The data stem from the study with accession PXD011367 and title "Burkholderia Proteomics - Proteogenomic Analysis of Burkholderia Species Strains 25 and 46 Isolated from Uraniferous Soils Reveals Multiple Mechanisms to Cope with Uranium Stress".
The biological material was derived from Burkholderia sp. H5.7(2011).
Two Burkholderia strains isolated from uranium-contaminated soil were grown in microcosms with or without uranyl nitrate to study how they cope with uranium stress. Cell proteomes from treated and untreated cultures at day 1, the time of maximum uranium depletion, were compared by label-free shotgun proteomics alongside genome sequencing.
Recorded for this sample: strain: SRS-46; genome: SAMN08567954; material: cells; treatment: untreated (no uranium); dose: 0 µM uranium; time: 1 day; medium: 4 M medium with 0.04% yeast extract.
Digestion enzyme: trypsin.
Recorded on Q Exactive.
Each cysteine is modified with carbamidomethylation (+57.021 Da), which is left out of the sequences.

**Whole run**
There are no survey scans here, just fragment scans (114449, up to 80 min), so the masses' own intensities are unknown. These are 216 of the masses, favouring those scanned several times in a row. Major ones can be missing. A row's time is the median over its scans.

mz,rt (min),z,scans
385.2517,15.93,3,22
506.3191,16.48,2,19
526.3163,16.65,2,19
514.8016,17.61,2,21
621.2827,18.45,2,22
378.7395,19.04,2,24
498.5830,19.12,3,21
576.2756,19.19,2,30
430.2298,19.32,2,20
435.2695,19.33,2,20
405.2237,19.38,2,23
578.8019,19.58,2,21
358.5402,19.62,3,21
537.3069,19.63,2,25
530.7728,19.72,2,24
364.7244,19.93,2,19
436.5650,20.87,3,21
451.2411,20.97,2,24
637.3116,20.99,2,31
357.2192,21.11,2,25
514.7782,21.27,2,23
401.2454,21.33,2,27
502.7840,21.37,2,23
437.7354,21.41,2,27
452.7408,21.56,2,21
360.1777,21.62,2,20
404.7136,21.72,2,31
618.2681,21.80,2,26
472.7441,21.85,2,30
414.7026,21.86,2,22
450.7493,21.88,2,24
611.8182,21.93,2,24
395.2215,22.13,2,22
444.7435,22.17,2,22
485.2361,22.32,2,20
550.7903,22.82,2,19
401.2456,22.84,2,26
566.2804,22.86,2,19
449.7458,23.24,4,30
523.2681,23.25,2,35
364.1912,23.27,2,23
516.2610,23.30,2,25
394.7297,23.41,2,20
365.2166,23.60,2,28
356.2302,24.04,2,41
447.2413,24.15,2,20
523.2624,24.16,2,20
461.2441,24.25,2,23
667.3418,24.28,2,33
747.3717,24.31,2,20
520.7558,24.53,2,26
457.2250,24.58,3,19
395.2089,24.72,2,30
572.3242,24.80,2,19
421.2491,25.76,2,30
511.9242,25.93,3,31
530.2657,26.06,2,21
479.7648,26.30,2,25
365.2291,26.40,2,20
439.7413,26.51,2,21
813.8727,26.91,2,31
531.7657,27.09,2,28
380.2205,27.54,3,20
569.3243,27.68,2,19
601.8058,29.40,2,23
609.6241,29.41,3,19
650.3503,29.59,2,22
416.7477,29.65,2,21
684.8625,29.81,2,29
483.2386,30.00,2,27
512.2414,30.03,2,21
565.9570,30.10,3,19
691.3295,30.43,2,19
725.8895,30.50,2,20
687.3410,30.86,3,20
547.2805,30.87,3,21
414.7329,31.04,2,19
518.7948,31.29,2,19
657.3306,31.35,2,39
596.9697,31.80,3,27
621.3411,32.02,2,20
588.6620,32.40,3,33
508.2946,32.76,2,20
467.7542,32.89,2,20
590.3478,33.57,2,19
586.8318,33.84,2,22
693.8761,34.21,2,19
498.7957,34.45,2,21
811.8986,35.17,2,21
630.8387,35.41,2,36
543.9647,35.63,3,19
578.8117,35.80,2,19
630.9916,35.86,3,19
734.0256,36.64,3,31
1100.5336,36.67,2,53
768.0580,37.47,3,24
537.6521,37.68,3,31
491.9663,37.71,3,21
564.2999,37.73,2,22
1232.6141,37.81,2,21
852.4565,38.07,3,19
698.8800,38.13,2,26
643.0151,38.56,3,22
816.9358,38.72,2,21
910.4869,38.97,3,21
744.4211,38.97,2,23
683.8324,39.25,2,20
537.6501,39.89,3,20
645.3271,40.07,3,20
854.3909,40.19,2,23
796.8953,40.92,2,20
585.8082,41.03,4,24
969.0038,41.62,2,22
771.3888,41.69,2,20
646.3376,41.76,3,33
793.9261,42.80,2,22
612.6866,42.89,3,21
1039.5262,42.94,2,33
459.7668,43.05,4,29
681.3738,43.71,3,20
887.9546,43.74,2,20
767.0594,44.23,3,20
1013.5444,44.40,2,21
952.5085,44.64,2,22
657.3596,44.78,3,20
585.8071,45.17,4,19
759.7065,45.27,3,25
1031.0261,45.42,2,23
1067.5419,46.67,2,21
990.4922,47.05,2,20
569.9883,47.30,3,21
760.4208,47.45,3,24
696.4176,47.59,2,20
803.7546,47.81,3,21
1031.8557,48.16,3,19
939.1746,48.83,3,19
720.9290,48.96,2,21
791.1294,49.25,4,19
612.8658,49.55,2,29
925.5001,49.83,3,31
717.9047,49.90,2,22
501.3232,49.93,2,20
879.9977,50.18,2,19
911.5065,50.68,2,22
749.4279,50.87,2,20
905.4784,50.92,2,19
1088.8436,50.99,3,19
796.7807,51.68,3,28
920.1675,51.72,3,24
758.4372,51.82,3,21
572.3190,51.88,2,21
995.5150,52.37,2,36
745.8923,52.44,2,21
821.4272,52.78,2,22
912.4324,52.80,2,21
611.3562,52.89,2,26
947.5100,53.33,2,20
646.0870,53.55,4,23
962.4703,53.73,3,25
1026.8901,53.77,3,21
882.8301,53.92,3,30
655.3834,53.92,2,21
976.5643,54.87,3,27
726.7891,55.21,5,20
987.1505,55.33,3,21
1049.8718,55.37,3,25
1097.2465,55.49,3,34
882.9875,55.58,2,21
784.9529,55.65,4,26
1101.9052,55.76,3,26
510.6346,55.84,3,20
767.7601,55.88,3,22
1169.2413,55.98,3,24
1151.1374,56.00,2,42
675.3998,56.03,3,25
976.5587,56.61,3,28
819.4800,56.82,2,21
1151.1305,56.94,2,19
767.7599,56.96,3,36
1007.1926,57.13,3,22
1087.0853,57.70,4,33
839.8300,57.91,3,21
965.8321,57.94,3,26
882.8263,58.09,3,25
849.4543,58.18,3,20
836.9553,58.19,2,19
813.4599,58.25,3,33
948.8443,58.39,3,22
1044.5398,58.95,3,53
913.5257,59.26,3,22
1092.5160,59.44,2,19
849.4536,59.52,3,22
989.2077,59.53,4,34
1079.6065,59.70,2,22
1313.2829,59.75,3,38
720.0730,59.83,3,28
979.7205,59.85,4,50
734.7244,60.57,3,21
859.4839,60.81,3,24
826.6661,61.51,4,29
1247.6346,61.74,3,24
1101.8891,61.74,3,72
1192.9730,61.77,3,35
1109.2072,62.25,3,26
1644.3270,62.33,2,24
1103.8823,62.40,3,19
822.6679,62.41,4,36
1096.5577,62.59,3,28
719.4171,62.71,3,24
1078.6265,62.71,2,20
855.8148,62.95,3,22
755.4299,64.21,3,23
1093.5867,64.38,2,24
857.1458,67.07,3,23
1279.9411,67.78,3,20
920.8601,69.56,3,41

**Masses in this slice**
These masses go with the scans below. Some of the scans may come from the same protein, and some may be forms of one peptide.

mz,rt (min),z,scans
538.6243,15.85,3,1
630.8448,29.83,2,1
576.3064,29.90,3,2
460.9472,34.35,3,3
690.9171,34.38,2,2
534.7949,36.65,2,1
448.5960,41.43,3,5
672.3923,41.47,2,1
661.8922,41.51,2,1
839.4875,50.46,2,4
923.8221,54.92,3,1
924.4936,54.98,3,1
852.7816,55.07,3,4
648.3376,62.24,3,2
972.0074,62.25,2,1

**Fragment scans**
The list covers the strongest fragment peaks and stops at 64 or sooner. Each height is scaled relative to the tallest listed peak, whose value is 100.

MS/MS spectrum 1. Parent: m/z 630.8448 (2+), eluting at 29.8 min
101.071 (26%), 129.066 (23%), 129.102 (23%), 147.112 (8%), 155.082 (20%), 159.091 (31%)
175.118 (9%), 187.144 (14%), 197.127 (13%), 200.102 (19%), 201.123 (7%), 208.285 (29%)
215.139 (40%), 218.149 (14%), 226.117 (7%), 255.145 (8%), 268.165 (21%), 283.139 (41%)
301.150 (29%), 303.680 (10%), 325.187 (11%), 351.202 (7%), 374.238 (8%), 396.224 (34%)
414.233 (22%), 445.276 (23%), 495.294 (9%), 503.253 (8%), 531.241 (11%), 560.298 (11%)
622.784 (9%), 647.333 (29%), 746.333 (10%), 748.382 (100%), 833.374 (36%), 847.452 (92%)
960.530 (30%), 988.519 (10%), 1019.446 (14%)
Shortlist:
1. GAATLVTSDAGVAK [0.99]
Source protein: GNAT family N-acetyltransferase (BGV66_32730, A0ABD6PTV2, Burkholderia ubonensis)
Peak identities:
101.071 (26%) <a2>, 129.066 (23%) <b2>, 129.102 (23%) <y1-H2O>, 147.112 (8%) <y1>, 155.082 (20%) <unassigned>, 159.091 (31%) <unassigned>
175.118 (9%) <unassigned>, 187.144 (14%) <internal-TL-CO>, 197.127 (13%) <internal-TL-H2O>, 200.102 (19%) <b3>, 201.123 (7%) <y2-NH3>, 208.285 (29%) <unassigned>
215.139 (40%) <internal-TL>, 218.149 (14%) <y2>, 226.117 (7%) <unassigned>, 255.145 (8%) <unassigned>, 268.165 (21%) <unassigned>, 283.139 (41%) <b4-H2O>
301.150 (29%) <b4>, 303.680 (10%) <unassigned>, 325.187 (11%) <unassigned>, 351.202 (7%) <unassigned>, 374.238 (8%) <y4>, 396.224 (34%) <b5-H2O>
414.233 (22%) <b5>, 445.276 (23%) <y5>, 495.294 (9%) <b6-H2O>, 503.253 (8%) <unassigned>, 531.241 (11%) <unassigned>, 560.298 (11%) <y6>
622.784 (9%) <unassigned>, 647.333 (29%) <y7>, 746.333 (10%) <unassigned>, 748.382 (100%) <y8>, 833.374 (36%) <unassigned>, 847.452 (92%) <y9>
960.530 (30%) <y10>, 988.519 (10%) <unassigned>, 1019.446 (14%) <unassigned>

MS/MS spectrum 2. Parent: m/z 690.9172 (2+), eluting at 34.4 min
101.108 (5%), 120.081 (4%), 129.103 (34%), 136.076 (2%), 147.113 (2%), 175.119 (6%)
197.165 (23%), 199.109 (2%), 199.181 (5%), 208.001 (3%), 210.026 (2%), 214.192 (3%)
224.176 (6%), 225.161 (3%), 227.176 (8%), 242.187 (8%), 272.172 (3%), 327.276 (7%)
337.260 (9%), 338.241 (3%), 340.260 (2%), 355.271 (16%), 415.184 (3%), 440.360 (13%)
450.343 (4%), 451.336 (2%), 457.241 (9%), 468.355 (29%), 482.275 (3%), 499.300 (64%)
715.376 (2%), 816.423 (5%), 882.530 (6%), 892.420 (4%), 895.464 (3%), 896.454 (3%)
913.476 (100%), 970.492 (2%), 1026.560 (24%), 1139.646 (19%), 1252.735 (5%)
Shortlist:
1. KLILPTTDPNLR [0.99]
Source protein: ATP phosphoribosyltransferase (hisG, A0A108CPM5, Burkholderia ubonensis)
Peak identities:
101.108 (5%) <a1>, 120.081 (4%) <unassigned>, 129.103 (34%) <unassigned>, 136.076 (2%) <unassigned>, 147.113 (2%) <unassigned>, 175.119 (6%) <y1>
197.165 (23%) <unassigned>, 199.109 (2%) <internal-PT>, 199.181 (5%) <internal-LI-CO>, 208.001 (3%) <unassigned>, 210.026 (2%) <unassigned>, 214.192 (3%) <a2>
224.176 (6%) <b2-H2O>, 225.161 (3%) <b2-NH3>, 227.176 (8%) <internal-LI>, 242.187 (8%) <b2>, 272.172 (3%) <unassigned>, 327.276 (7%) <a3>
337.260 (9%) <b3-H2O>, 338.241 (3%) <b3-NH3>, 340.260 (2%) <internal-LIL>, 355.271 (16%) <b3>, 415.184 (3%) <internal-PTTD>, 440.360 (13%) <a4>
450.343 (4%) <b4-H2O>, 451.336 (2%) <unassigned>, 457.241 (9%) <y8^2>, 468.355 (29%) <b4>, 482.275 (3%) <y4-NH3>, 499.300 (64%) <y4>
715.376 (2%) <y6>, 816.423 (5%) <y7>, 882.530 (6%) <b8>, 892.420 (4%) <unassigned>, 895.464 (3%) <y8-H2O>, 896.454 (3%) <y8-NH3>
913.476 (100%) <y8>, 970.492 (2%) <unassigned>, 1026.560 (24%) <y9>, 1139.646 (19%) <y10>, 1252.735 (5%) <y11>

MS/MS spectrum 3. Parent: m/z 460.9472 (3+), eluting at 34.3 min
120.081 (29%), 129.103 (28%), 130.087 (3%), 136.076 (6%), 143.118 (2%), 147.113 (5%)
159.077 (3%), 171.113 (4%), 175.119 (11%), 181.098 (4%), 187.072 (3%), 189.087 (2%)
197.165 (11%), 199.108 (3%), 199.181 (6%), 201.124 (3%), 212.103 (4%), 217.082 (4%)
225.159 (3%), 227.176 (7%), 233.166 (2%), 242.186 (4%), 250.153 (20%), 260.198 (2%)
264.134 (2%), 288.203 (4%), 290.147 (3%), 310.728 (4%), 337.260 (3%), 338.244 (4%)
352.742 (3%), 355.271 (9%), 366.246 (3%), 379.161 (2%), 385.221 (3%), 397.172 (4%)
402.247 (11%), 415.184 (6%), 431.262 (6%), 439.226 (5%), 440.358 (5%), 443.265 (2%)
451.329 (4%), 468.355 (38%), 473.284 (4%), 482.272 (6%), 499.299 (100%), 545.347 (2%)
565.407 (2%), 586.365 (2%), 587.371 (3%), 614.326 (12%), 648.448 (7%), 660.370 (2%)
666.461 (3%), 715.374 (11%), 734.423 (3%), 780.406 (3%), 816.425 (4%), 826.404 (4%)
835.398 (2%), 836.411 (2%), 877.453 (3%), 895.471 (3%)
Same neutral mass as scan 2, in a different charge state and at about the same time. Shared peaks include that scan's b2, b3, b4, y1, y4, y6 and y7.
Shortlist:
1. KLILPTTDPNLR [0.99]
Source protein: ATP phosphoribosyltransferase (hisG, A0A108CPM5, Burkholderia ubonensis)
Peak identities:
120.081 (29%) <unassigned>, 129.103 (28%) <unassigned>, 130.087 (3%) <unassigned>, 136.076 (6%) <unassigned>, 143.118 (2%) <unassigned>, 147.113 (5%) <unassigned>
159.077 (3%) <unassigned>, 171.113 (4%) <internal-PT-CO>, 175.119 (11%) <y1>, 181.098 (4%) <internal-PT-H2O>, 187.072 (3%) <unassigned>, 189.087 (2%) <internal-TD-CO>
197.165 (11%) <unassigned>, 199.108 (3%) <internal-PT>, 199.181 (6%) <internal-LI-CO>, 201.124 (3%) <unassigned>, 212.103 (4%) <internal-PN>, 217.082 (4%) <internal-TD>
225.159 (3%) <b2-NH3>, 227.176 (7%) <internal-LI>, 233.166 (2%) <unassigned>, 242.186 (4%) <b2>, 250.153 (20%) <y4^2>, 260.198 (2%) <unassigned>
264.134 (2%) <unassigned>, 288.203 (4%) <y2>, 290.147 (3%) <unassigned>, 310.728 (4%) <unassigned>, 337.260 (3%) <b3-H2O>, 338.244 (4%) <b3-NH3>
352.742 (3%) <unassigned>, 355.271 (9%) <b3>, 366.246 (3%) <unassigned>, 379.161 (2%) <unassigned>, 385.221 (3%) <y3-NH3>, 397.172 (4%) <unassigned>
402.247 (11%) <y3>, 415.184 (6%) <internal-PTTD>, 431.262 (6%) <unassigned>, 439.226 (5%) <unassigned>, 440.358 (5%) <a4>, 443.265 (2%) <unassigned>
451.329 (4%) <b4-NH3>, 468.355 (38%) <b4>, 473.284 (4%) <unassigned>, 482.272 (6%) <y4-NH3>, 499.299 (100%) <y4>, 545.347 (2%) <unassigned>
565.407 (2%) <b5>, 586.365 (2%) <unassigned>, 587.371 (3%) <unassigned>, 614.326 (12%) <y5>, 648.448 (7%) <b6-H2O>, 660.370 (2%) <unassigned>
666.461 (3%) <b6>, 715.374 (11%) <y6>, 734.423 (3%) <unassigned>, 780.406 (3%) <unassigned>, 816.425 (4%) <y7>, 826.404 (4%) <unassigned>
835.398 (2%) <unassigned>, 836.411 (2%) <unassigned>, 877.453 (3%) <unassigned>, 895.471 (3%) <y8-H2O>

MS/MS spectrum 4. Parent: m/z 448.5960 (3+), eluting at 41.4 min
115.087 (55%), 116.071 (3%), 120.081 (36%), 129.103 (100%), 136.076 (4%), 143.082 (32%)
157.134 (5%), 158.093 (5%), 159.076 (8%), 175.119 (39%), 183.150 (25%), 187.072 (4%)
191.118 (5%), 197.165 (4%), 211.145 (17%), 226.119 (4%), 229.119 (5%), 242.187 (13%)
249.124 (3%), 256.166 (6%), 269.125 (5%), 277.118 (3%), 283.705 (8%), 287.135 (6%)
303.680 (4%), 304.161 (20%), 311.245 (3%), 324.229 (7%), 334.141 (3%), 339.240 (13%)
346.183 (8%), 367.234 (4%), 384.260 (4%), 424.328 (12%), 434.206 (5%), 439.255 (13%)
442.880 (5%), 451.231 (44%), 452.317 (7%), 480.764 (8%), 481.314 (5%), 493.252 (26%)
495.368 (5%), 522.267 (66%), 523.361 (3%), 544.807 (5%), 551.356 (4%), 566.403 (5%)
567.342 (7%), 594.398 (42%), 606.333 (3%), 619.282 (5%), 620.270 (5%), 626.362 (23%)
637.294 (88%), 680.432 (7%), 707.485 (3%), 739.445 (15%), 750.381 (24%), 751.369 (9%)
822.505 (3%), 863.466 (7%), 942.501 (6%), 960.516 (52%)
Shortlist:
1. AALKPILDAFER [0.99]
Source protein: ATP phosphoribosyltransferase (hisG, A0A108CPM5, Burkholderia ubonensis)
Peak identities:
115.087 (55%) <a2>, 116.071 (3%) <unassigned>, 120.081 (36%) <immonium F>, 129.103 (100%) <unassigned>, 136.076 (4%) <unassigned>, 143.082 (32%) <b2>
157.134 (5%) <unassigned>, 158.093 (5%) <y1-NH3>, 159.076 (8%) <internal-DA-CO>, 175.119 (39%) <y1>, 183.150 (25%) <internal-PI-CO>, 187.072 (4%) <internal-DA>
191.118 (5%) <unassigned>, 197.165 (4%) <unassigned>, 211.145 (17%) <internal-PI>, 226.119 (4%) <y3^2>, 229.119 (5%) <internal-LD>, 242.187 (13%) <internal-LK>
249.124 (3%) <internal-FE-CO>, 256.166 (6%) <b3>, 269.125 (5%) <unassigned>, 277.118 (3%) <internal-FE>, 283.705 (8%) <unassigned>, 287.135 (6%) <y2-NH3>
303.680 (4%) <unassigned>, 304.161 (20%) <y2>, 311.245 (3%) <unassigned>, 324.229 (7%) <internal-PIL>, 334.141 (3%) <internal-DAF>, 339.240 (13%) <internal-LKP>
346.183 (8%) <unassigned>, 367.234 (4%) <b4-NH3>, 384.260 (4%) <b4>, 424.328 (12%) <unassigned>, 434.206 (5%) <y3-NH3>, 439.255 (13%) <internal-PILD>
442.880 (5%) <unassigned>, 451.231 (44%) <y3>, 452.317 (7%) <unassigned>, 480.764 (8%) <y8^2>, 481.314 (5%) <b5>, 493.252 (26%) <unassigned>
495.368 (5%) <unassigned>, 522.267 (66%) <y4>, 523.361 (3%) <unassigned>, 544.807 (5%) <y9^2>, 551.356 (4%) <unassigned>, 566.403 (5%) <a6>
567.342 (7%) <unassigned>, 594.398 (42%) <b6>, 606.333 (3%) <unassigned>, 619.282 (5%) <y5-H2O>, 620.270 (5%) <y5-NH3>, 626.362 (23%) <unassigned>
637.294 (88%) <y5>, 680.432 (7%) <unassigned>, 707.485 (3%) <b7>, 739.445 (15%) <unassigned>, 750.381 (24%) <y6>, 751.369 (9%) <unassigned>
822.505 (3%) <b8>, 863.466 (7%) <y7>, 942.501 (6%) <y8-H2O>, 960.516 (52%) <y8>

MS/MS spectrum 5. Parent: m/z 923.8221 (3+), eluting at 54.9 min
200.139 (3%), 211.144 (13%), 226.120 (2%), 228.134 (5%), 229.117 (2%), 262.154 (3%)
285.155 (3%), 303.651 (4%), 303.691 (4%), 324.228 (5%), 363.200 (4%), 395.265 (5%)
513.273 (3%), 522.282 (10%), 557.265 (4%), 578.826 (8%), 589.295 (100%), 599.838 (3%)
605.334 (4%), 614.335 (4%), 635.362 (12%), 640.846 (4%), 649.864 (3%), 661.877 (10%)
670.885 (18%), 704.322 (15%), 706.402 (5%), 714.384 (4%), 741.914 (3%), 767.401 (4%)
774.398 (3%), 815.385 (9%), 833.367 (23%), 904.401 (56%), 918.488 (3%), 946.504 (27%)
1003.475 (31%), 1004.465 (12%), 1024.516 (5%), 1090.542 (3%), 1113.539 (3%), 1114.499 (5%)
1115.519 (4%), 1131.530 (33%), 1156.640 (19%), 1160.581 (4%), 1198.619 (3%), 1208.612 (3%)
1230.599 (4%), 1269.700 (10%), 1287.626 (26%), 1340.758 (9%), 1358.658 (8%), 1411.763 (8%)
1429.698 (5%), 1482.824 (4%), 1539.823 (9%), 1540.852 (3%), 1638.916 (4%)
Shortlist:
1. GRIFEETLPLLAAAGVQVAEDPETSR [0.99]
Source protein: ATP phosphoribosyltransferase (hisG, A0A108CPM5, Burkholderia ubonensis)
Peak identities:
200.139 (3%) <internal-VQ-CO>, 211.144 (13%) <internal-LP>, 226.120 (2%) <unassigned>, 228.134 (5%) <internal-VQ>, 229.117 (2%) <unassigned>, 262.154 (3%) <y2>
285.155 (3%) <internal-GVQ>, 303.651 (4%) <unassigned>, 303.691 (4%) <unassigned>, 324.228 (5%) <internal-LPL>, 363.200 (4%) <y3>, 395.265 (5%) <internal-PLLA>
513.273 (3%) <b9-H2O^2>, 522.282 (10%) <b9^2>, 557.265 (4%) <y10-H2O^2>, 578.826 (8%) <b10^2>, 589.295 (100%) <y5>, 599.838 (3%) <unassigned>
605.334 (4%) <unassigned>, 614.335 (4%) <unassigned>, 635.362 (12%) <b11^2>, 640.846 (4%) <unassigned>, 649.864 (3%) <unassigned>, 661.877 (10%) <b12-H2O^2>
670.885 (18%) <b12^2>, 704.322 (15%) <y6>, 706.402 (5%) <b13^2>, 714.384 (4%) <unassigned>, 741.914 (3%) <b14^2>, 767.401 (4%) <unassigned>
774.398 (3%) <unassigned>, 815.385 (9%) <unassigned>, 833.367 (23%) <y7>, 904.401 (56%) <y8>, 918.488 (3%) <unassigned>, 946.504 (27%) <b8>
1003.475 (31%) <y9>, 1004.465 (12%) <unassigned>, 1024.516 (5%) <unassigned>, 1090.542 (3%) <unassigned>, 1113.539 (3%) <unassigned>, 1114.499 (5%) <y10-NH3>
1115.519 (4%) <unassigned>, 1131.530 (33%) <y10>, 1156.640 (19%) <b10>, 1160.581 (4%) <unassigned>, 1198.619 (3%) <unassigned>, 1208.612 (3%) <unassigned>
1230.599 (4%) <y11>, 1269.700 (10%) <unassigned>, 1287.626 (26%) <y12>, 1340.758 (9%) <b12>, 1358.658 (8%) <y13>, 1411.763 (8%) <unassigned>
1429.698 (5%) <y14>, 1482.824 (4%) <b14>, 1539.823 (9%) <unassigned>, 1540.852 (3%) <unassigned>, 1638.916 (4%) <b16>

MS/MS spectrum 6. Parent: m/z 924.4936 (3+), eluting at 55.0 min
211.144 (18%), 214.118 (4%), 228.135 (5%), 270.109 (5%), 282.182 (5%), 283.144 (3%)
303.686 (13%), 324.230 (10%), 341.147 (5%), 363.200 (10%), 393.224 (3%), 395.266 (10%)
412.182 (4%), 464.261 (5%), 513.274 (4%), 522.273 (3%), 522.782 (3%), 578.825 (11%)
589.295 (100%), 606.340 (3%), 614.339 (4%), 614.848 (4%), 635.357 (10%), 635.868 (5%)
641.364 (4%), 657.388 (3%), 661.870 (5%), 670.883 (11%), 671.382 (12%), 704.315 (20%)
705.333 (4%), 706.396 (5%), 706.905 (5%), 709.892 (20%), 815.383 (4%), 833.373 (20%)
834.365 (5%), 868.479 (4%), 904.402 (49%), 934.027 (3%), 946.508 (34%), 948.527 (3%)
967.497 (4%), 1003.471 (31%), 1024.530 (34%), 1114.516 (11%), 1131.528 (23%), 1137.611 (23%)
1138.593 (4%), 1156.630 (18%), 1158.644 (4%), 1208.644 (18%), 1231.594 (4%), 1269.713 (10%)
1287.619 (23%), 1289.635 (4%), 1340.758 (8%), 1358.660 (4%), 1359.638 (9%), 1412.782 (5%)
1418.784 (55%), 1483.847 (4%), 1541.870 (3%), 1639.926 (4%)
Shortlist:
1. GRIFEETLPLLAAAGVQVAEDPETSR selected as M+2 [0.99]
Source protein: ATP phosphoribosyltransferase (hisG, A0A108CPM5, Burkholderia ubonensis)
Peak identities:
211.144 (18%) <internal-LP>, 214.118 (4%) <internal-AAA>, 228.135 (5%) <internal-VQ>, 270.109 (5%) <unassigned>, 282.182 (5%) <unassigned>, 283.144 (3%) <unassigned>
303.686 (13%) <unassigned>, 324.230 (10%) <internal-LPL>, 341.147 (5%) <unassigned>, 363.200 (10%) <y3>, 393.224 (3%) <unassigned>, 395.266 (10%) <internal-PLLA>
412.182 (4%) <unassigned>, 464.261 (5%) <unassigned>, 513.274 (4%) <b9-H2O^2>, 522.273 (3%) <b9^2>, 522.782 (3%) <unassigned>, 578.825 (11%) <b10^2>
589.295 (100%) <y5>, 606.340 (3%) <unassigned>, 614.339 (4%) <unassigned>, 614.848 (4%) <unassigned>, 635.357 (10%) <b11^2>, 635.868 (5%) <unassigned>
641.364 (4%) <unassigned>, 657.388 (3%) <unassigned>, 661.870 (5%) <b12-H2O^2>, 670.883 (11%) <b12^2>, 671.382 (12%) <b12^2 M+1>, 704.315 (20%) <y6>
705.333 (4%) <unassigned>, 706.396 (5%) <b13^2>, 706.905 (5%) <unassigned>, 709.892 (20%) <unassigned>, 815.383 (4%) <unassigned>, 833.373 (20%) <y7>
834.365 (5%) <unassigned>, 868.479 (4%) <unassigned>, 904.402 (49%) <y8>, 934.027 (3%) <unassigned>, 946.508 (34%) <b8>, 948.527 (3%) <unassigned>
967.497 (4%) <unassigned>, 1003.471 (31%) <y9>, 1024.530 (34%) <unassigned>, 1114.516 (11%) <y10-NH3>, 1131.528 (23%) <y10>, 1137.611 (23%) <unassigned>
1138.593 (4%) <unassigned>, 1156.630 (18%) <b10>, 1158.644 (4%) <unassigned>, 1208.644 (18%) <unassigned>, 1231.594 (4%) <unassigned>, 1269.713 (10%) <b11>
1287.619 (23%) <y12>, 1289.635 (4%) <b25-NH3^2>, 1340.758 (8%) <b12>, 1358.660 (4%) <y13>, 1359.638 (9%) <unassigned>, 1412.782 (5%) <unassigned>
1418.784 (55%) <unassigned>, 1483.847 (4%) <unassigned>, 1541.870 (3%) <unassigned>, 1639.926 (4%) <unassigned>

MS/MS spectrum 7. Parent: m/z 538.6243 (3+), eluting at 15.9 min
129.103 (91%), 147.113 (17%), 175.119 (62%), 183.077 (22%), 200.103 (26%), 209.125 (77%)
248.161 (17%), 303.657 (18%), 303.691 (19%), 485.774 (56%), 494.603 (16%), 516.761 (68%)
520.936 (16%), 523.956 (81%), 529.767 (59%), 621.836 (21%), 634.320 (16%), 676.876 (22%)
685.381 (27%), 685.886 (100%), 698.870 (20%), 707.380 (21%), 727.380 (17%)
Shortlist: unknown

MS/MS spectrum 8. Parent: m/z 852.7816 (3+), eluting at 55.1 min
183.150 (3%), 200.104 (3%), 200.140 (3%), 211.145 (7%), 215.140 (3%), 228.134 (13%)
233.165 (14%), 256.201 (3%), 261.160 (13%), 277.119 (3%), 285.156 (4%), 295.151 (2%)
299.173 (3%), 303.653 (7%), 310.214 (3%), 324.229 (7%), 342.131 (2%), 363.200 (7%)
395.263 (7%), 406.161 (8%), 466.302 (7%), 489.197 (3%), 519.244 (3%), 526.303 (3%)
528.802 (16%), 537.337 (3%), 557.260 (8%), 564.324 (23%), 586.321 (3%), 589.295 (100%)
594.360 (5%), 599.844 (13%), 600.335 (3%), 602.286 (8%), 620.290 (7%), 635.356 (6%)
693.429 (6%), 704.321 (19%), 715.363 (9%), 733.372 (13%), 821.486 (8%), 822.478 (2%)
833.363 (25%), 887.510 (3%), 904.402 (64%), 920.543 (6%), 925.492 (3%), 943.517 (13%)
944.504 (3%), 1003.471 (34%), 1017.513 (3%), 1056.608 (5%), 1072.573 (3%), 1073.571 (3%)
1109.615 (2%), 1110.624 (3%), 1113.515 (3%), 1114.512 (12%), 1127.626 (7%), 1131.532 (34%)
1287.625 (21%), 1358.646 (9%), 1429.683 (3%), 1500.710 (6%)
Relative to scan 5, this peptide measures about 213.12 Da lighter. Shared peaks include that scan's y6, y7, y8, y9, y10, y12, y13 and y14. Shifted by that mass: scan 5's b8 to 733.37 (b6 here), b10 to 943.52 (b8 here), b12 to 1127.63 (b10 here).
Shortlist:
1. IFEETLPLLAAAGVQVAEDPETSR [0.99]
Source protein: ATP phosphoribosyltransferase (hisG, A0A108CPM5, Burkholderia ubonensis)
Peak identities:
183.150 (3%) <internal-LP-CO>, 200.104 (3%) <internal-AAG>, 200.140 (3%) <internal-VQ-CO>, 211.145 (7%) <internal-LP>, 215.140 (3%) <internal-TL>, 228.134 (13%) <internal-VQ>
233.165 (14%) <a2>, 256.201 (3%) <unassigned>, 261.160 (13%) <b2>, 277.119 (3%) <internal-FE>, 285.156 (4%) <internal-GVQ>, 295.151 (2%) <y5^2>
299.173 (3%) <internal-QVA>, 303.653 (7%) <unassigned>, 310.214 (3%) <unassigned>, 324.229 (7%) <internal-LPL>, 342.131 (2%) <internal-EDP>, 363.200 (7%) <y3>
395.263 (7%) <internal-PLLA>, 406.161 (8%) <internal-FEE>, 466.302 (7%) <internal-PLLAA>, 489.197 (3%) <unassigned>, 519.244 (3%) <b4>, 526.303 (3%) <unassigned>
528.802 (16%) <unassigned>, 537.337 (3%) <internal-PLLAAA>, 557.260 (8%) <y10-H2O^2>, 564.324 (23%) <unassigned>, 586.321 (3%) <unassigned>, 589.295 (100%) <y5>
594.360 (5%) <unassigned>, 599.844 (13%) <unassigned>, 600.335 (3%) <unassigned>, 602.286 (8%) <b5-H2O>, 620.290 (7%) <b5>, 635.356 (6%) <unassigned>
693.429 (6%) <unassigned>, 704.321 (19%) <y6>, 715.363 (9%) <y14^2>, 733.372 (13%) <b6>, 821.486 (8%) <unassigned>, 822.478 (2%) <unassigned>
833.363 (25%) <y7>, 887.510 (3%) <unassigned>, 904.402 (64%) <y8>, 920.543 (6%) <unassigned>, 925.492 (3%) <b8-H2O>, 943.517 (13%) <b8>
944.504 (3%) <unassigned>, 1003.471 (34%) <y9>, 1017.513 (3%) <unassigned>, 1056.608 (5%) <b9>, 1072.573 (3%) <unassigned>, 1073.571 (3%) <unassigned>
1109.615 (2%) <b10-H2O>, 1110.624 (3%) <b10-H2O M+1>, 1113.515 (3%) <y10-H2O>, 1114.512 (12%) <y10-NH3>, 1127.626 (7%) <b10>, 1131.532 (34%) <y10>
1287.625 (21%) <y12>, 1358.646 (9%) <y13>, 1429.683 (3%) <y14>, 1500.710 (6%) <y15>

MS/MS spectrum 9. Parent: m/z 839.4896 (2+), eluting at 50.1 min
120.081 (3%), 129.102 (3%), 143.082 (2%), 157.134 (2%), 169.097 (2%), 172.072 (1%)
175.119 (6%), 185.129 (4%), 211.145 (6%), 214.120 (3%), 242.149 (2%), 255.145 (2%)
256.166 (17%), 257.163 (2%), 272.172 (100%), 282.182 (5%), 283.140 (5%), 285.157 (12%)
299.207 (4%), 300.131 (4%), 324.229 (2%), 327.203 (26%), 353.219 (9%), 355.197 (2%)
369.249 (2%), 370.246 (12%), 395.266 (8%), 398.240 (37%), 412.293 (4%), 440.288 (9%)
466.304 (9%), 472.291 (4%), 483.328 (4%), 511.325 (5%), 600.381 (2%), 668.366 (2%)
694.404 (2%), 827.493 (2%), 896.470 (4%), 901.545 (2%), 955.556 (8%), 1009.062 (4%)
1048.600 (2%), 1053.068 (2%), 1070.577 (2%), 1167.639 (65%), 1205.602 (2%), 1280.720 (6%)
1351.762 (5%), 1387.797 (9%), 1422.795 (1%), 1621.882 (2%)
Shortlist:
1. AALAALPDGATLLIDPR [0.99]
Source protein: Aminopeptidase P family protein (DPR02_34460, A0AAQ0F641, Burkholderia cepacia)
Peak identities:
120.081 (3%) <unassigned>, 129.102 (3%) <unassigned>, 143.082 (2%) <b2>, 157.134 (2%) <internal-AL-CO>, 169.097 (2%) <unassigned>, 172.072 (1%) <unassigned>
175.119 (6%) <y1>, 185.129 (4%) <internal-AL>, 211.145 (6%) <internal-LP>, 214.120 (3%) <unassigned>, 242.149 (2%) <unassigned>, 255.145 (2%) <y2-NH3>
256.166 (17%) <b3>, 257.163 (2%) <unassigned>, 272.172 (100%) <y2>, 282.182 (5%) <internal-ALP>, 283.140 (5%) <unassigned>, 285.157 (12%) <unassigned>
299.207 (4%) <a4>, 300.131 (4%) <unassigned>, 324.229 (2%) <unassigned>, 327.203 (26%) <b4>, 353.219 (9%) <internal-AALP>, 355.197 (2%) <unassigned>
369.249 (2%) <internal-LAAL>, 370.246 (12%) <a5>, 395.266 (8%) <unassigned>, 398.240 (37%) <b5>, 412.293 (4%) <unassigned>, 440.288 (9%) <unassigned>
466.304 (9%) <unassigned>, 472.291 (4%) <unassigned>, 483.328 (4%) <a6>, 511.325 (5%) <b6>, 600.381 (2%) <unassigned>, 668.366 (2%) <unassigned>
694.404 (2%) <unassigned>, 827.493 (2%) <y7>, 896.470 (4%) <unassigned>, 901.545 (2%) <unassigned>, 955.556 (8%) <y9>, 1009.062 (4%) <unassigned>
1048.600 (2%) <unassigned>, 1053.068 (2%) <unassigned>, 1070.577 (2%) <y10>, 1167.639 (65%) <y11>, 1205.602 (2%) <unassigned>, 1280.720 (6%) <y12>
1351.762 (5%) <y13>, 1387.797 (9%) <unassigned>, 1422.795 (1%) <y14>, 1621.882 (2%) <unassigned>
Probably co-isolated: GNQLSPGQLSFPLEFSTIKPSLR (3+), giving b2 172.07, b3 300.13, y4 472.29, y5 600.38, y8 901.55, y12 1387.80

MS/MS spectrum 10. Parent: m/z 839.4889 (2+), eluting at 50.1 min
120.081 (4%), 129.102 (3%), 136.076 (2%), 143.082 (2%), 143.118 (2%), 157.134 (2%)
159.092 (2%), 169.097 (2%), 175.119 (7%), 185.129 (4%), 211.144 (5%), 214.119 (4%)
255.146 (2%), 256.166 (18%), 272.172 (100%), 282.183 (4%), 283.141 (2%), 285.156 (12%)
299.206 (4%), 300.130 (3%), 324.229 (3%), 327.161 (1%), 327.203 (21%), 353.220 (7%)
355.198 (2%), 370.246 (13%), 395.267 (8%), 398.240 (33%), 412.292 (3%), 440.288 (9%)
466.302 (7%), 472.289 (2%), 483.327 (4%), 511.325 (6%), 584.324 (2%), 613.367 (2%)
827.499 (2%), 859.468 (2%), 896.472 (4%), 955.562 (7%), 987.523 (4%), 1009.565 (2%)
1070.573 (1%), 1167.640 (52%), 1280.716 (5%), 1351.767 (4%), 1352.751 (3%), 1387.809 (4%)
Same precursor as scan 9 and at about the same time. The peaks in common include that scan's y1, y2, y7, y9, y10, y11, y12 and y13.
Shortlist:
1. AALAALPDGATLLIDPR [0.99]
Source protein: Aminopeptidase P family protein (DPR02_34460, A0AAQ0F641, Burkholderia cepacia)
Peak identities:
120.081 (4%) <unassigned>, 129.102 (3%) <unassigned>, 136.076 (2%) <unassigned>, 143.082 (2%) <b2>, 143.118 (2%) <unassigned>, 157.134 (2%) <internal-AL-CO>
159.092 (2%) <unassigned>, 169.097 (2%) <unassigned>, 175.119 (7%) <y1>, 185.129 (4%) <internal-AL>, 211.144 (5%) <internal-LP>, 214.119 (4%) <unassigned>
255.146 (2%) <y2-NH3>, 256.166 (18%) <b3>, 272.172 (100%) <y2>, 282.183 (4%) <internal-ALP>, 283.141 (2%) <unassigned>, 285.156 (12%) <unassigned>
299.206 (4%) <a4>, 300.130 (3%) <unassigned>, 324.229 (3%) <unassigned>, 327.161 (1%) <unassigned>, 327.203 (21%) <b4>, 353.220 (7%) <internal-AALP>
355.198 (2%) <unassigned>, 370.246 (13%) <a5>, 395.267 (8%) <unassigned>, 398.240 (33%) <b5>, 412.292 (3%) <unassigned>, 440.288 (9%) <unassigned>
466.302 (7%) <unassigned>, 472.289 (2%) <unassigned>, 483.327 (4%) <a6>, 511.325 (6%) <b6>, 584.324 (2%) <y11^2>, 613.367 (2%) <y5>
827.499 (2%) <y7>, 859.468 (2%) <unassigned>, 896.472 (4%) <unassigned>, 955.562 (7%) <y9>, 987.523 (4%) <unassigned>, 1009.565 (2%) <unassigned>
1070.573 (1%) <y10>, 1167.640 (52%) <y11>, 1280.716 (5%) <y12>, 1351.767 (4%) <y13>, 1352.751 (3%) <unassigned>, 1387.809 (4%) <unassigned>

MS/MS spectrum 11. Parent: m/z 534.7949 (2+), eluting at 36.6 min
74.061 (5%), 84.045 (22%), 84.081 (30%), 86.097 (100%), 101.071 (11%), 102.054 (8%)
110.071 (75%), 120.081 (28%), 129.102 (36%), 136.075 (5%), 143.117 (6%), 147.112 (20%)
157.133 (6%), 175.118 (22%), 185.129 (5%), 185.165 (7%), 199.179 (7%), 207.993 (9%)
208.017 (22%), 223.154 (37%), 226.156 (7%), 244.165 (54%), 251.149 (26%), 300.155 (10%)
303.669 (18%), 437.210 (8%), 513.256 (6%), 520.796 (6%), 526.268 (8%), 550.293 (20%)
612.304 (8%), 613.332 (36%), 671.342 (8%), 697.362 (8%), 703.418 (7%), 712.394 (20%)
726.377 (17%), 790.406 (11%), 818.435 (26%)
Shortlist:
1. HLDALFQPK [0.99]
Source protein: GNAT family N-acetyltransferase (BGV66_32730, A0ABD6PTV2, Burkholderia ubonensis)
Peak identities:
74.061 (5%) <unassigned>, 84.045 (22%) <immonium Q-NH3>, 84.081 (30%) <immonium K-NH3>, 86.097 (100%) <immonium L/I>, 101.071 (11%) <immonium Q>, 102.054 (8%) <unassigned>
110.071 (75%) <immonium H>, 120.081 (28%) <immonium F>, 129.102 (36%) <y1-H2O>, 136.075 (5%) <unassigned>, 143.117 (6%) <unassigned>, 147.112 (20%) <y1>
157.133 (6%) <internal-AL-CO>, 175.118 (22%) <unassigned>, 185.129 (5%) <internal-AL>, 185.165 (7%) <unassigned>, 199.179 (7%) <unassigned>, 207.993 (9%) <unassigned>
208.017 (22%) <unassigned>, 223.154 (37%) <a2>, 226.156 (7%) <y2-H2O>, 244.165 (54%) <y2>, 251.149 (26%) <b2>, 300.155 (10%) <internal-LDA>
303.669 (18%) <unassigned>, 437.210 (8%) <b4>, 513.256 (6%) <unassigned>, 520.796 (6%) <unassigned>, 526.268 (8%) <unassigned>, 550.293 (20%) <b5>
612.304 (8%) <unassigned>, 613.332 (36%) <unassigned>, 671.342 (8%) <unassigned>, 697.362 (8%) <b6>, 703.418 (7%) <y6>, 712.394 (20%) <unassigned>
726.377 (17%) <unassigned>, 790.406 (11%) <unassigned>, 818.435 (26%) <y7>

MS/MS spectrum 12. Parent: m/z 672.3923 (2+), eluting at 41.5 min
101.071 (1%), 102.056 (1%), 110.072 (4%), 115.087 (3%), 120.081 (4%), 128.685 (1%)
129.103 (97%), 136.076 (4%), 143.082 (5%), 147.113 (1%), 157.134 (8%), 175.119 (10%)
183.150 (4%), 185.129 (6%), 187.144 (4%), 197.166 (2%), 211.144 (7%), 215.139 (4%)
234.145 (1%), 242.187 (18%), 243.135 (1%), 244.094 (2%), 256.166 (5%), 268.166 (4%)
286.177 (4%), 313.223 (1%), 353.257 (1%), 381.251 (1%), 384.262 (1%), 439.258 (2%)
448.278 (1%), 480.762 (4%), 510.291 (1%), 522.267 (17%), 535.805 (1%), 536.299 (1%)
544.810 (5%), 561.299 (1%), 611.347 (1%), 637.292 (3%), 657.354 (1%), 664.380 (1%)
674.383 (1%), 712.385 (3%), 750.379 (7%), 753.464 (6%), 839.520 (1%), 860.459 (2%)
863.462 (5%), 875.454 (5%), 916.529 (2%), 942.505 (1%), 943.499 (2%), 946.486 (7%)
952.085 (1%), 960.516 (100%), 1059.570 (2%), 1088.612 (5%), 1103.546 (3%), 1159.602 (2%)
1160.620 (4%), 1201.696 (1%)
The same neutral mass as scan 4, at another charge and at about the same time. Shared peaks include scan 4's y1, y4, y5, y6, y7, y8, y8^2 and y9^2.
Shortlist:
1. AALKPILDAFER [0.99]
Source protein: ATP phosphoribosyltransferase (hisG, A0A108CPM5, Burkholderia ubonensis)
Peak identities:
101.071 (1%) <unassigned>, 102.056 (1%) <immonium E>, 110.072 (4%) <unassigned>, 115.087 (3%) <a2>, 120.081 (4%) <immonium F>, 128.685 (1%) <unassigned>
129.103 (97%) <unassigned>, 136.076 (4%) <unassigned>, 143.082 (5%) <b2>, 147.113 (1%) <unassigned>, 157.134 (8%) <internal-AL-CO>, 175.119 (10%) <y1>
183.150 (4%) <internal-PI-CO>, 185.129 (6%) <internal-AL>, 187.144 (4%) <unassigned>, 197.166 (2%) <unassigned>, 211.144 (7%) <internal-PI>, 215.139 (4%) <unassigned>
234.145 (1%) <unassigned>, 242.187 (18%) <internal-LK>, 243.135 (1%) <unassigned>, 244.094 (2%) <unassigned>, 256.166 (5%) <b3>, 268.166 (4%) <unassigned>
286.177 (4%) <unassigned>, 313.223 (1%) <internal-ALK>, 353.257 (1%) <unassigned>, 381.251 (1%) <unassigned>, 384.262 (1%) <b4>, 439.258 (2%) <internal-PILD>
448.278 (1%) <unassigned>, 480.762 (4%) <y8^2>, 510.291 (1%) <internal-PILDA>, 522.267 (17%) <y4>, 535.805 (1%) <y9-H2O^2>, 536.299 (1%) <y9-NH3^2>
544.810 (5%) <y9^2>, 561.299 (1%) <unassigned>, 611.347 (1%) <unassigned>, 637.292 (3%) <y5>, 657.354 (1%) <unassigned>, 664.380 (1%) <unassigned>
674.383 (1%) <unassigned>, 712.385 (3%) <unassigned>, 750.379 (7%) <y6>, 753.464 (6%) <unassigned>, 839.520 (1%) <unassigned>, 860.459 (2%) <unassigned>
863.462 (5%) <y7>, 875.454 (5%) <unassigned>, 916.529 (2%) <unassigned>, 942.505 (1%) <y8-H2O>, 943.499 (2%) <unassigned>, 946.486 (7%) <unassigned>
952.085 (1%) <unassigned>, 960.516 (100%) <y8>, 1059.570 (2%) <unassigned>, 1088.612 (5%) <y9>, 1103.546 (3%) <unassigned>, 1159.602 (2%) <unassigned>
1160.620 (4%) <unassigned>, 1201.696 (1%) <y10>

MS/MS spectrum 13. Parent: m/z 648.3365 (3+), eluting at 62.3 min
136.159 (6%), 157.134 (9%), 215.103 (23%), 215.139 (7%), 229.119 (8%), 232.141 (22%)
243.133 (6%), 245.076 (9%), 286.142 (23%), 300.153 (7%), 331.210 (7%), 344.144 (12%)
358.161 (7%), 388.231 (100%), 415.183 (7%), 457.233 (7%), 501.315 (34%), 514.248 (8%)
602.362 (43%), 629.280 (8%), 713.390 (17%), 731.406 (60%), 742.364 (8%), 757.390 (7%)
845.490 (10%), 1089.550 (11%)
Shortlist:
1. VDALDDLLDEIETLGVGR [0.99]
Source protein: GNAT family N-acetyltransferase (BGV66_32730, A0ABD6PTV2, Burkholderia ubonensis)
Peak identities:
136.159 (6%) <unassigned>, 157.134 (9%) <unassigned>, 215.103 (23%) <b2>, 215.139 (7%) <internal-TL>, 229.119 (8%) <internal-LD>, 232.141 (22%) <y2>
243.133 (6%) <internal-EI>, 245.076 (9%) <internal-DE>, 286.142 (23%) <b3>, 300.153 (7%) <unassigned>, 331.210 (7%) <y3>, 344.144 (12%) <internal-LDD>
358.161 (7%) <internal-LDE>, 388.231 (100%) <y4>, 415.183 (7%) <internal-DALD>, 457.233 (7%) <internal-LDDL>, 501.315 (34%) <y5>, 514.248 (8%) <b5>
602.362 (43%) <y6>, 629.280 (8%) <b6>, 713.390 (17%) <y7-H2O>, 731.406 (60%) <y7>, 742.364 (8%) <b7>, 757.390 (7%) <unassigned>
845.490 (10%) <unassigned>, 1089.550 (11%) <unassigned>

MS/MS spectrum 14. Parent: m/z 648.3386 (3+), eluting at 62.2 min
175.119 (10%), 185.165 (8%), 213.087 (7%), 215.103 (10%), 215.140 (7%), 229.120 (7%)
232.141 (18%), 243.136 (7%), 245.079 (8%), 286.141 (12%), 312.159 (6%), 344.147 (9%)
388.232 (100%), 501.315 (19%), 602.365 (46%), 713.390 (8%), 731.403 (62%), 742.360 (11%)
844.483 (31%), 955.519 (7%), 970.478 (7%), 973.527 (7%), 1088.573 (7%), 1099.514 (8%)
Same precursor as scan 13 and at about the same time. Recurring here: scan 13's b2, b3, b7, y2, y4, y5, y6 and y7.
Shortlist:
1. VDALDDLLDEIETLGVGR [0.99]
Source protein: GNAT family N-acetyltransferase (BGV66_32730, A0ABD6PTV2, Burkholderia ubonensis)
Peak identities:
175.119 (10%) <y1>, 185.165 (8%) <unassigned>, 213.087 (7%) <unassigned>, 215.103 (10%) <b2>, 215.140 (7%) <internal-TL>, 229.120 (7%) <internal-LD>
232.141 (18%) <y2>, 243.136 (7%) <internal-EI>, 245.079 (8%) <internal-DE>, 286.141 (12%) <b3>, 312.159 (6%) <unassigned>, 344.147 (9%) <internal-LDD>
388.232 (100%) <y4>, 501.315 (19%) <y5>, 602.365 (46%) <y6>, 713.390 (8%) <y7-H2O>, 731.403 (62%) <y7>, 742.360 (11%) <b7>
844.483 (31%) <y8>, 955.519 (7%) <y9-H2O>, 970.478 (7%) <b9>, 973.527 (7%) <y9>, 1088.573 (7%) <y10>, 1099.514 (8%) <b10>

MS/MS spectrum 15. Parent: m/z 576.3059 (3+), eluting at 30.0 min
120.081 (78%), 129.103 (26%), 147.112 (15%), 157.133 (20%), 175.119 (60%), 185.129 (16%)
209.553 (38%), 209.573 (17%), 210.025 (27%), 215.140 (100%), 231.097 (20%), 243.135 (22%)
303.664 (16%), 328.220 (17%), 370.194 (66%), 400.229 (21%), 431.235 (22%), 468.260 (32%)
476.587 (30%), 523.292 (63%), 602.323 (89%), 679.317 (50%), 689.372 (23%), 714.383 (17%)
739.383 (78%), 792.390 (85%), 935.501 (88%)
Shortlist:
1. DALHANGIPVHTTPQR [0.90]
Source protein: GNAT family N-acetyltransferase (BGV66_32730, A0ABD6PTV2, Burkholderia ubonensis)
Peak identities:
120.081 (78%) <unassigned>, 129.103 (26%) <unassigned>, 147.112 (15%) <unassigned>, 157.133 (20%) <internal-AL-CO>, 175.119 (60%) <y1>, 185.129 (16%) <internal-AL>
209.553 (38%) <unassigned>, 209.573 (17%) <unassigned>, 210.025 (27%) <unassigned>, 215.140 (100%) <unassigned>, 231.097 (20%) <unassigned>, 243.135 (22%) <unassigned>
303.664 (16%) <unassigned>, 328.220 (17%) <unassigned>, 370.194 (66%) <y6^2>, 400.229 (21%) <y3>, 431.235 (22%) <unassigned>, 468.260 (32%) <y8^2>
476.587 (30%) <y13^3>, 523.292 (63%) <unassigned>, 602.323 (89%) <y5>, 679.317 (50%) <b7>, 689.372 (23%) <unassigned>, 714.383 (17%) <y13^2>
739.383 (78%) <y6>, 792.390 (85%) <b8>, 935.501 (88%) <y8>

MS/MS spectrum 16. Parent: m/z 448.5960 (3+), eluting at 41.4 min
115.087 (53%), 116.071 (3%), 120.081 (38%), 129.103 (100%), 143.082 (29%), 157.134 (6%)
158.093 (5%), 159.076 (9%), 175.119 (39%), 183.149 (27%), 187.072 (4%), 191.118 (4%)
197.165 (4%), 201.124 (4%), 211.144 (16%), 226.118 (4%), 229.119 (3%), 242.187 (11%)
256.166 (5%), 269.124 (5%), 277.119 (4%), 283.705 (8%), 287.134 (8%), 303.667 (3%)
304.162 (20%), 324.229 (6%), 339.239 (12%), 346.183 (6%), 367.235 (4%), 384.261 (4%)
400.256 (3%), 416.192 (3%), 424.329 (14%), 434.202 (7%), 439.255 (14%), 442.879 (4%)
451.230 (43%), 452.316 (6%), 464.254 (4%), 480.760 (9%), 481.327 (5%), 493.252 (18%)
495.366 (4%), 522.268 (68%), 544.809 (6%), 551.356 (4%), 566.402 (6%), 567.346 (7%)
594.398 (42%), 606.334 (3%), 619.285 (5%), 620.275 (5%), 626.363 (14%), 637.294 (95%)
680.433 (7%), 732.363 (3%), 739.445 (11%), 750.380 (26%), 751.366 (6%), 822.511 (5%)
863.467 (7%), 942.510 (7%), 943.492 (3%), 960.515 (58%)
Same precursor as scan 4 and at about the same time. Shared peaks include that scan's y3^2, y4, y5, y6, y7, y8, y8^2 and y9^2.
Shortlist:
1. AALKPILDAFER [0.99]
Source protein: ATP phosphoribosyltransferase (hisG, A0A108CPM5, Burkholderia ubonensis)
Peak identities:
115.087 (53%) <a2>, 116.071 (3%) <unassigned>, 120.081 (38%) <immonium F>, 129.103 (100%) <unassigned>, 143.082 (29%) <b2>, 157.134 (6%) <unassigned>
158.093 (5%) <y1-NH3>, 159.076 (9%) <internal-DA-CO>, 175.119 (39%) <y1>, 183.149 (27%) <internal-PI-CO>, 187.072 (4%) <internal-DA>, 191.118 (4%) <unassigned>
197.165 (4%) <unassigned>, 201.124 (4%) <internal-LD-CO>, 211.144 (16%) <internal-PI>, 226.118 (4%) <y3^2>, 229.119 (3%) <internal-LD>, 242.187 (11%) <internal-LK>
256.166 (5%) <b3>, 269.124 (5%) <unassigned>, 277.119 (4%) <internal-FE>, 283.705 (8%) <unassigned>, 287.134 (8%) <y2-NH3>, 303.667 (3%) <unassigned>
304.162 (20%) <y2>, 324.229 (6%) <internal-PIL>, 339.239 (12%) <internal-LKP>, 346.183 (6%) <unassigned>, 367.235 (4%) <b4-NH3>, 384.261 (4%) <b4>
400.256 (3%) <unassigned>, 416.192 (3%) <unassigned>, 424.329 (14%) <unassigned>, 434.202 (7%) <y3-NH3>, 439.255 (14%) <internal-PILD>, 442.879 (4%) <unassigned>
451.230 (43%) <y3>, 452.316 (6%) <unassigned>, 464.254 (4%) <unassigned>, 480.760 (9%) <y8^2>, 481.327 (5%) <unassigned>, 493.252 (18%) <unassigned>
495.366 (4%) <unassigned>, 522.268 (68%) <y4>, 544.809 (6%) <y9^2>, 551.356 (4%) <unassigned>, 566.402 (6%) <a6>, 567.346 (7%) <unassigned>
594.398 (42%) <b6>, 606.334 (3%) <unassigned>, 619.285 (5%) <y5-H2O>, 620.275 (5%) <y5-NH3>, 626.363 (14%) <unassigned>, 637.294 (95%) <y5>
680.433 (7%) <unassigned>, 732.363 (3%) <y6-H2O>, 739.445 (11%) <unassigned>, 750.380 (26%) <y6>, 751.366 (6%) <unassigned>, 822.511 (5%) <b8>
863.467 (7%) <y7>, 942.510 (7%) <y8-H2O>, 943.492 (3%) <y8-NH3>, 960.515 (58%) <y8>

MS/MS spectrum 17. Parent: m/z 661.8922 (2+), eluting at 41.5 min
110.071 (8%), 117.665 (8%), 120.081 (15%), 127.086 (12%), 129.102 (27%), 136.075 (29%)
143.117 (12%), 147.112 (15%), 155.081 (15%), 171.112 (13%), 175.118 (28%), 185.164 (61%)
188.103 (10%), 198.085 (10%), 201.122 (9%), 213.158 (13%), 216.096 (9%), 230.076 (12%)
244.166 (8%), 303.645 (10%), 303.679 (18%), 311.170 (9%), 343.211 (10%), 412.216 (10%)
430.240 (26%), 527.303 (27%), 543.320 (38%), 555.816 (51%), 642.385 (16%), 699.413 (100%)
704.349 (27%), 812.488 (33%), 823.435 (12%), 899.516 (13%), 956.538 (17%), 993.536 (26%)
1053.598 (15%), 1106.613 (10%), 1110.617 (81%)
Shortlist:
1. IVGPGSLGVLSPAR [0.99]
Source protein: GNAT family N-acetyltransferase (BGV66_32730, A0ABD6PTV2, Burkholderia ubonensis)
Peak identities:
110.071 (8%) <unassigned>, 117.665 (8%) <unassigned>, 120.081 (15%) <unassigned>, 127.086 (12%) <internal-GP-CO>, 129.102 (27%) <unassigned>, 136.075 (29%) <unassigned>
143.117 (12%) <internal-LG-CO>, 147.112 (15%) <unassigned>, 155.081 (15%) <internal-GP>, 171.112 (13%) <internal-LG>, 175.118 (28%) <y1>, 185.164 (61%) <a2>
188.103 (10%) <unassigned>, 198.085 (10%) <unassigned>, 201.122 (9%) <internal-SL>, 213.158 (13%) <b2>, 216.096 (9%) <unassigned>, 230.076 (12%) <unassigned>
244.166 (8%) <unassigned>, 303.645 (10%) <unassigned>, 303.679 (18%) <unassigned>, 311.170 (9%) <internal-VGPG>, 343.211 (10%) <y3>, 412.216 (10%) <internal-PGSLG>
430.240 (26%) <y4>, 527.303 (27%) <y11^2>, 543.320 (38%) <y5>, 555.816 (51%) <y12^2>, 642.385 (16%) <y6>, 699.413 (100%) <y7>
704.349 (27%) <unassigned>, 812.488 (33%) <y8>, 823.435 (12%) <unassigned>, 899.516 (13%) <y9>, 956.538 (17%) <y10>, 993.536 (26%) <unassigned>
1053.598 (15%) <y11>, 1106.613 (10%) <unassigned>, 1110.617 (81%) <y12>

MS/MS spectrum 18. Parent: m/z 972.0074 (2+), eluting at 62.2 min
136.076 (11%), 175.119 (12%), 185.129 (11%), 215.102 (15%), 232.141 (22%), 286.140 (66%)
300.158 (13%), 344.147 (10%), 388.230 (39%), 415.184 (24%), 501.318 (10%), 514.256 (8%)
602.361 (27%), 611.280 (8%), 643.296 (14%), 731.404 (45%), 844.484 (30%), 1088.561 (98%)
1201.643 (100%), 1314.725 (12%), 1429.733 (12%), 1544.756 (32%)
The same neutral mass as scan 14, in a different charge state and at about the same time. Shared peaks include scan 14's y1, y2, y4, y5, y6, y7, y8 and y10.
Shortlist:
1. VDALDDLLDEIETLGVGR [0.99]
Source protein: GNAT family N-acetyltransferase (BGV66_32730, A0ABD6PTV2, Burkholderia ubonensis)
Peak identities:
136.076 (11%) <unassigned>, 175.119 (12%) <y1>, 185.129 (11%) <internal-AL>, 215.102 (15%) <b2>, 232.141 (22%) <y2>, 286.140 (66%) <b3>
300.158 (13%) <internal-DAL>, 344.147 (10%) <internal-LDD>, 388.230 (39%) <y4>, 415.184 (24%) <internal-DALD>, 501.318 (10%) <y5>, 514.256 (8%) <b5>
602.361 (27%) <y6>, 611.280 (8%) <unassigned>, 643.296 (14%) <unassigned>, 731.404 (45%) <y7>, 844.484 (30%) <y8>, 1088.561 (98%) <y10>
1201.643 (100%) <y11>, 1314.725 (12%) <y12>, 1429.733 (12%) <y13>, 1544.756 (32%) <unassigned>

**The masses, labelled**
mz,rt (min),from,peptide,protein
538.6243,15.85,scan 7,unassigned,-
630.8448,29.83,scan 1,GAATLVTSDAGVAK,GNAT family N-acetyltransferase (A0ABD6PTV2)
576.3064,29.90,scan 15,DALHANGIPVHTTPQR,GNAT family N-acetyltransferase (A0ABD6PTV2)
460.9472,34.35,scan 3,KLILPTTDPNLR,hisG
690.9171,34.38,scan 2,KLILPTTDPNLR,hisG
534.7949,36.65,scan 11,HLDALFQPK,GNAT family N-acetyltransferase (A0ABD6PTV2)
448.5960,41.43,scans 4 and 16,AALKPILDAFER,hisG
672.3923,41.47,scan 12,AALKPILDAFER,hisG
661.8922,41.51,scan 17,IVGPGSLGVLSPAR,GNAT family N-acetyltransferase (A0ABD6PTV2)
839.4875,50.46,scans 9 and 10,AALAALPDGATLLIDPR,Aminopeptidase P family protein (A0AAQ0F641)
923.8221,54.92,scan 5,GRIFEETLPLLAAAGVQVAEDPETSR,hisG
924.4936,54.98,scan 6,GRIFEETLPLLAAAGVQVAEDPETSR selected as M+2,hisG
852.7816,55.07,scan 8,IFEETLPLLAAAGVQVAEDPETSR,hisG
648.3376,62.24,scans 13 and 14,VDALDDLLDEIETLGVGR,GNAT family N-acetyltransferase (A0ABD6PTV2)
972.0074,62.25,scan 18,VDALDDLLDEIETLGVGR,GNAT family N-acetyltransferase (A0ABD6PTV2)

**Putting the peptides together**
- Scans 1, 11, 13, 14, 15, 17 and 18: 5 peptides of GNAT family N-acetyltransferase (BGV66_32730, A0ABD6PTV2, Burkholderia ubonensis). These scans cover residues 5-13, 126-139, 262-279, 284-297 and 406-421 of its 786 residues.
- Scans 2, 3, 4, 5, 6, 8, 12 and 16: 4 peptides of ATP phosphoribosyltransferase (hisG, A0A108CPM5, Burkholderia ubonensis). These scans cover residues 12-49 and 200-211 of its 217 residues.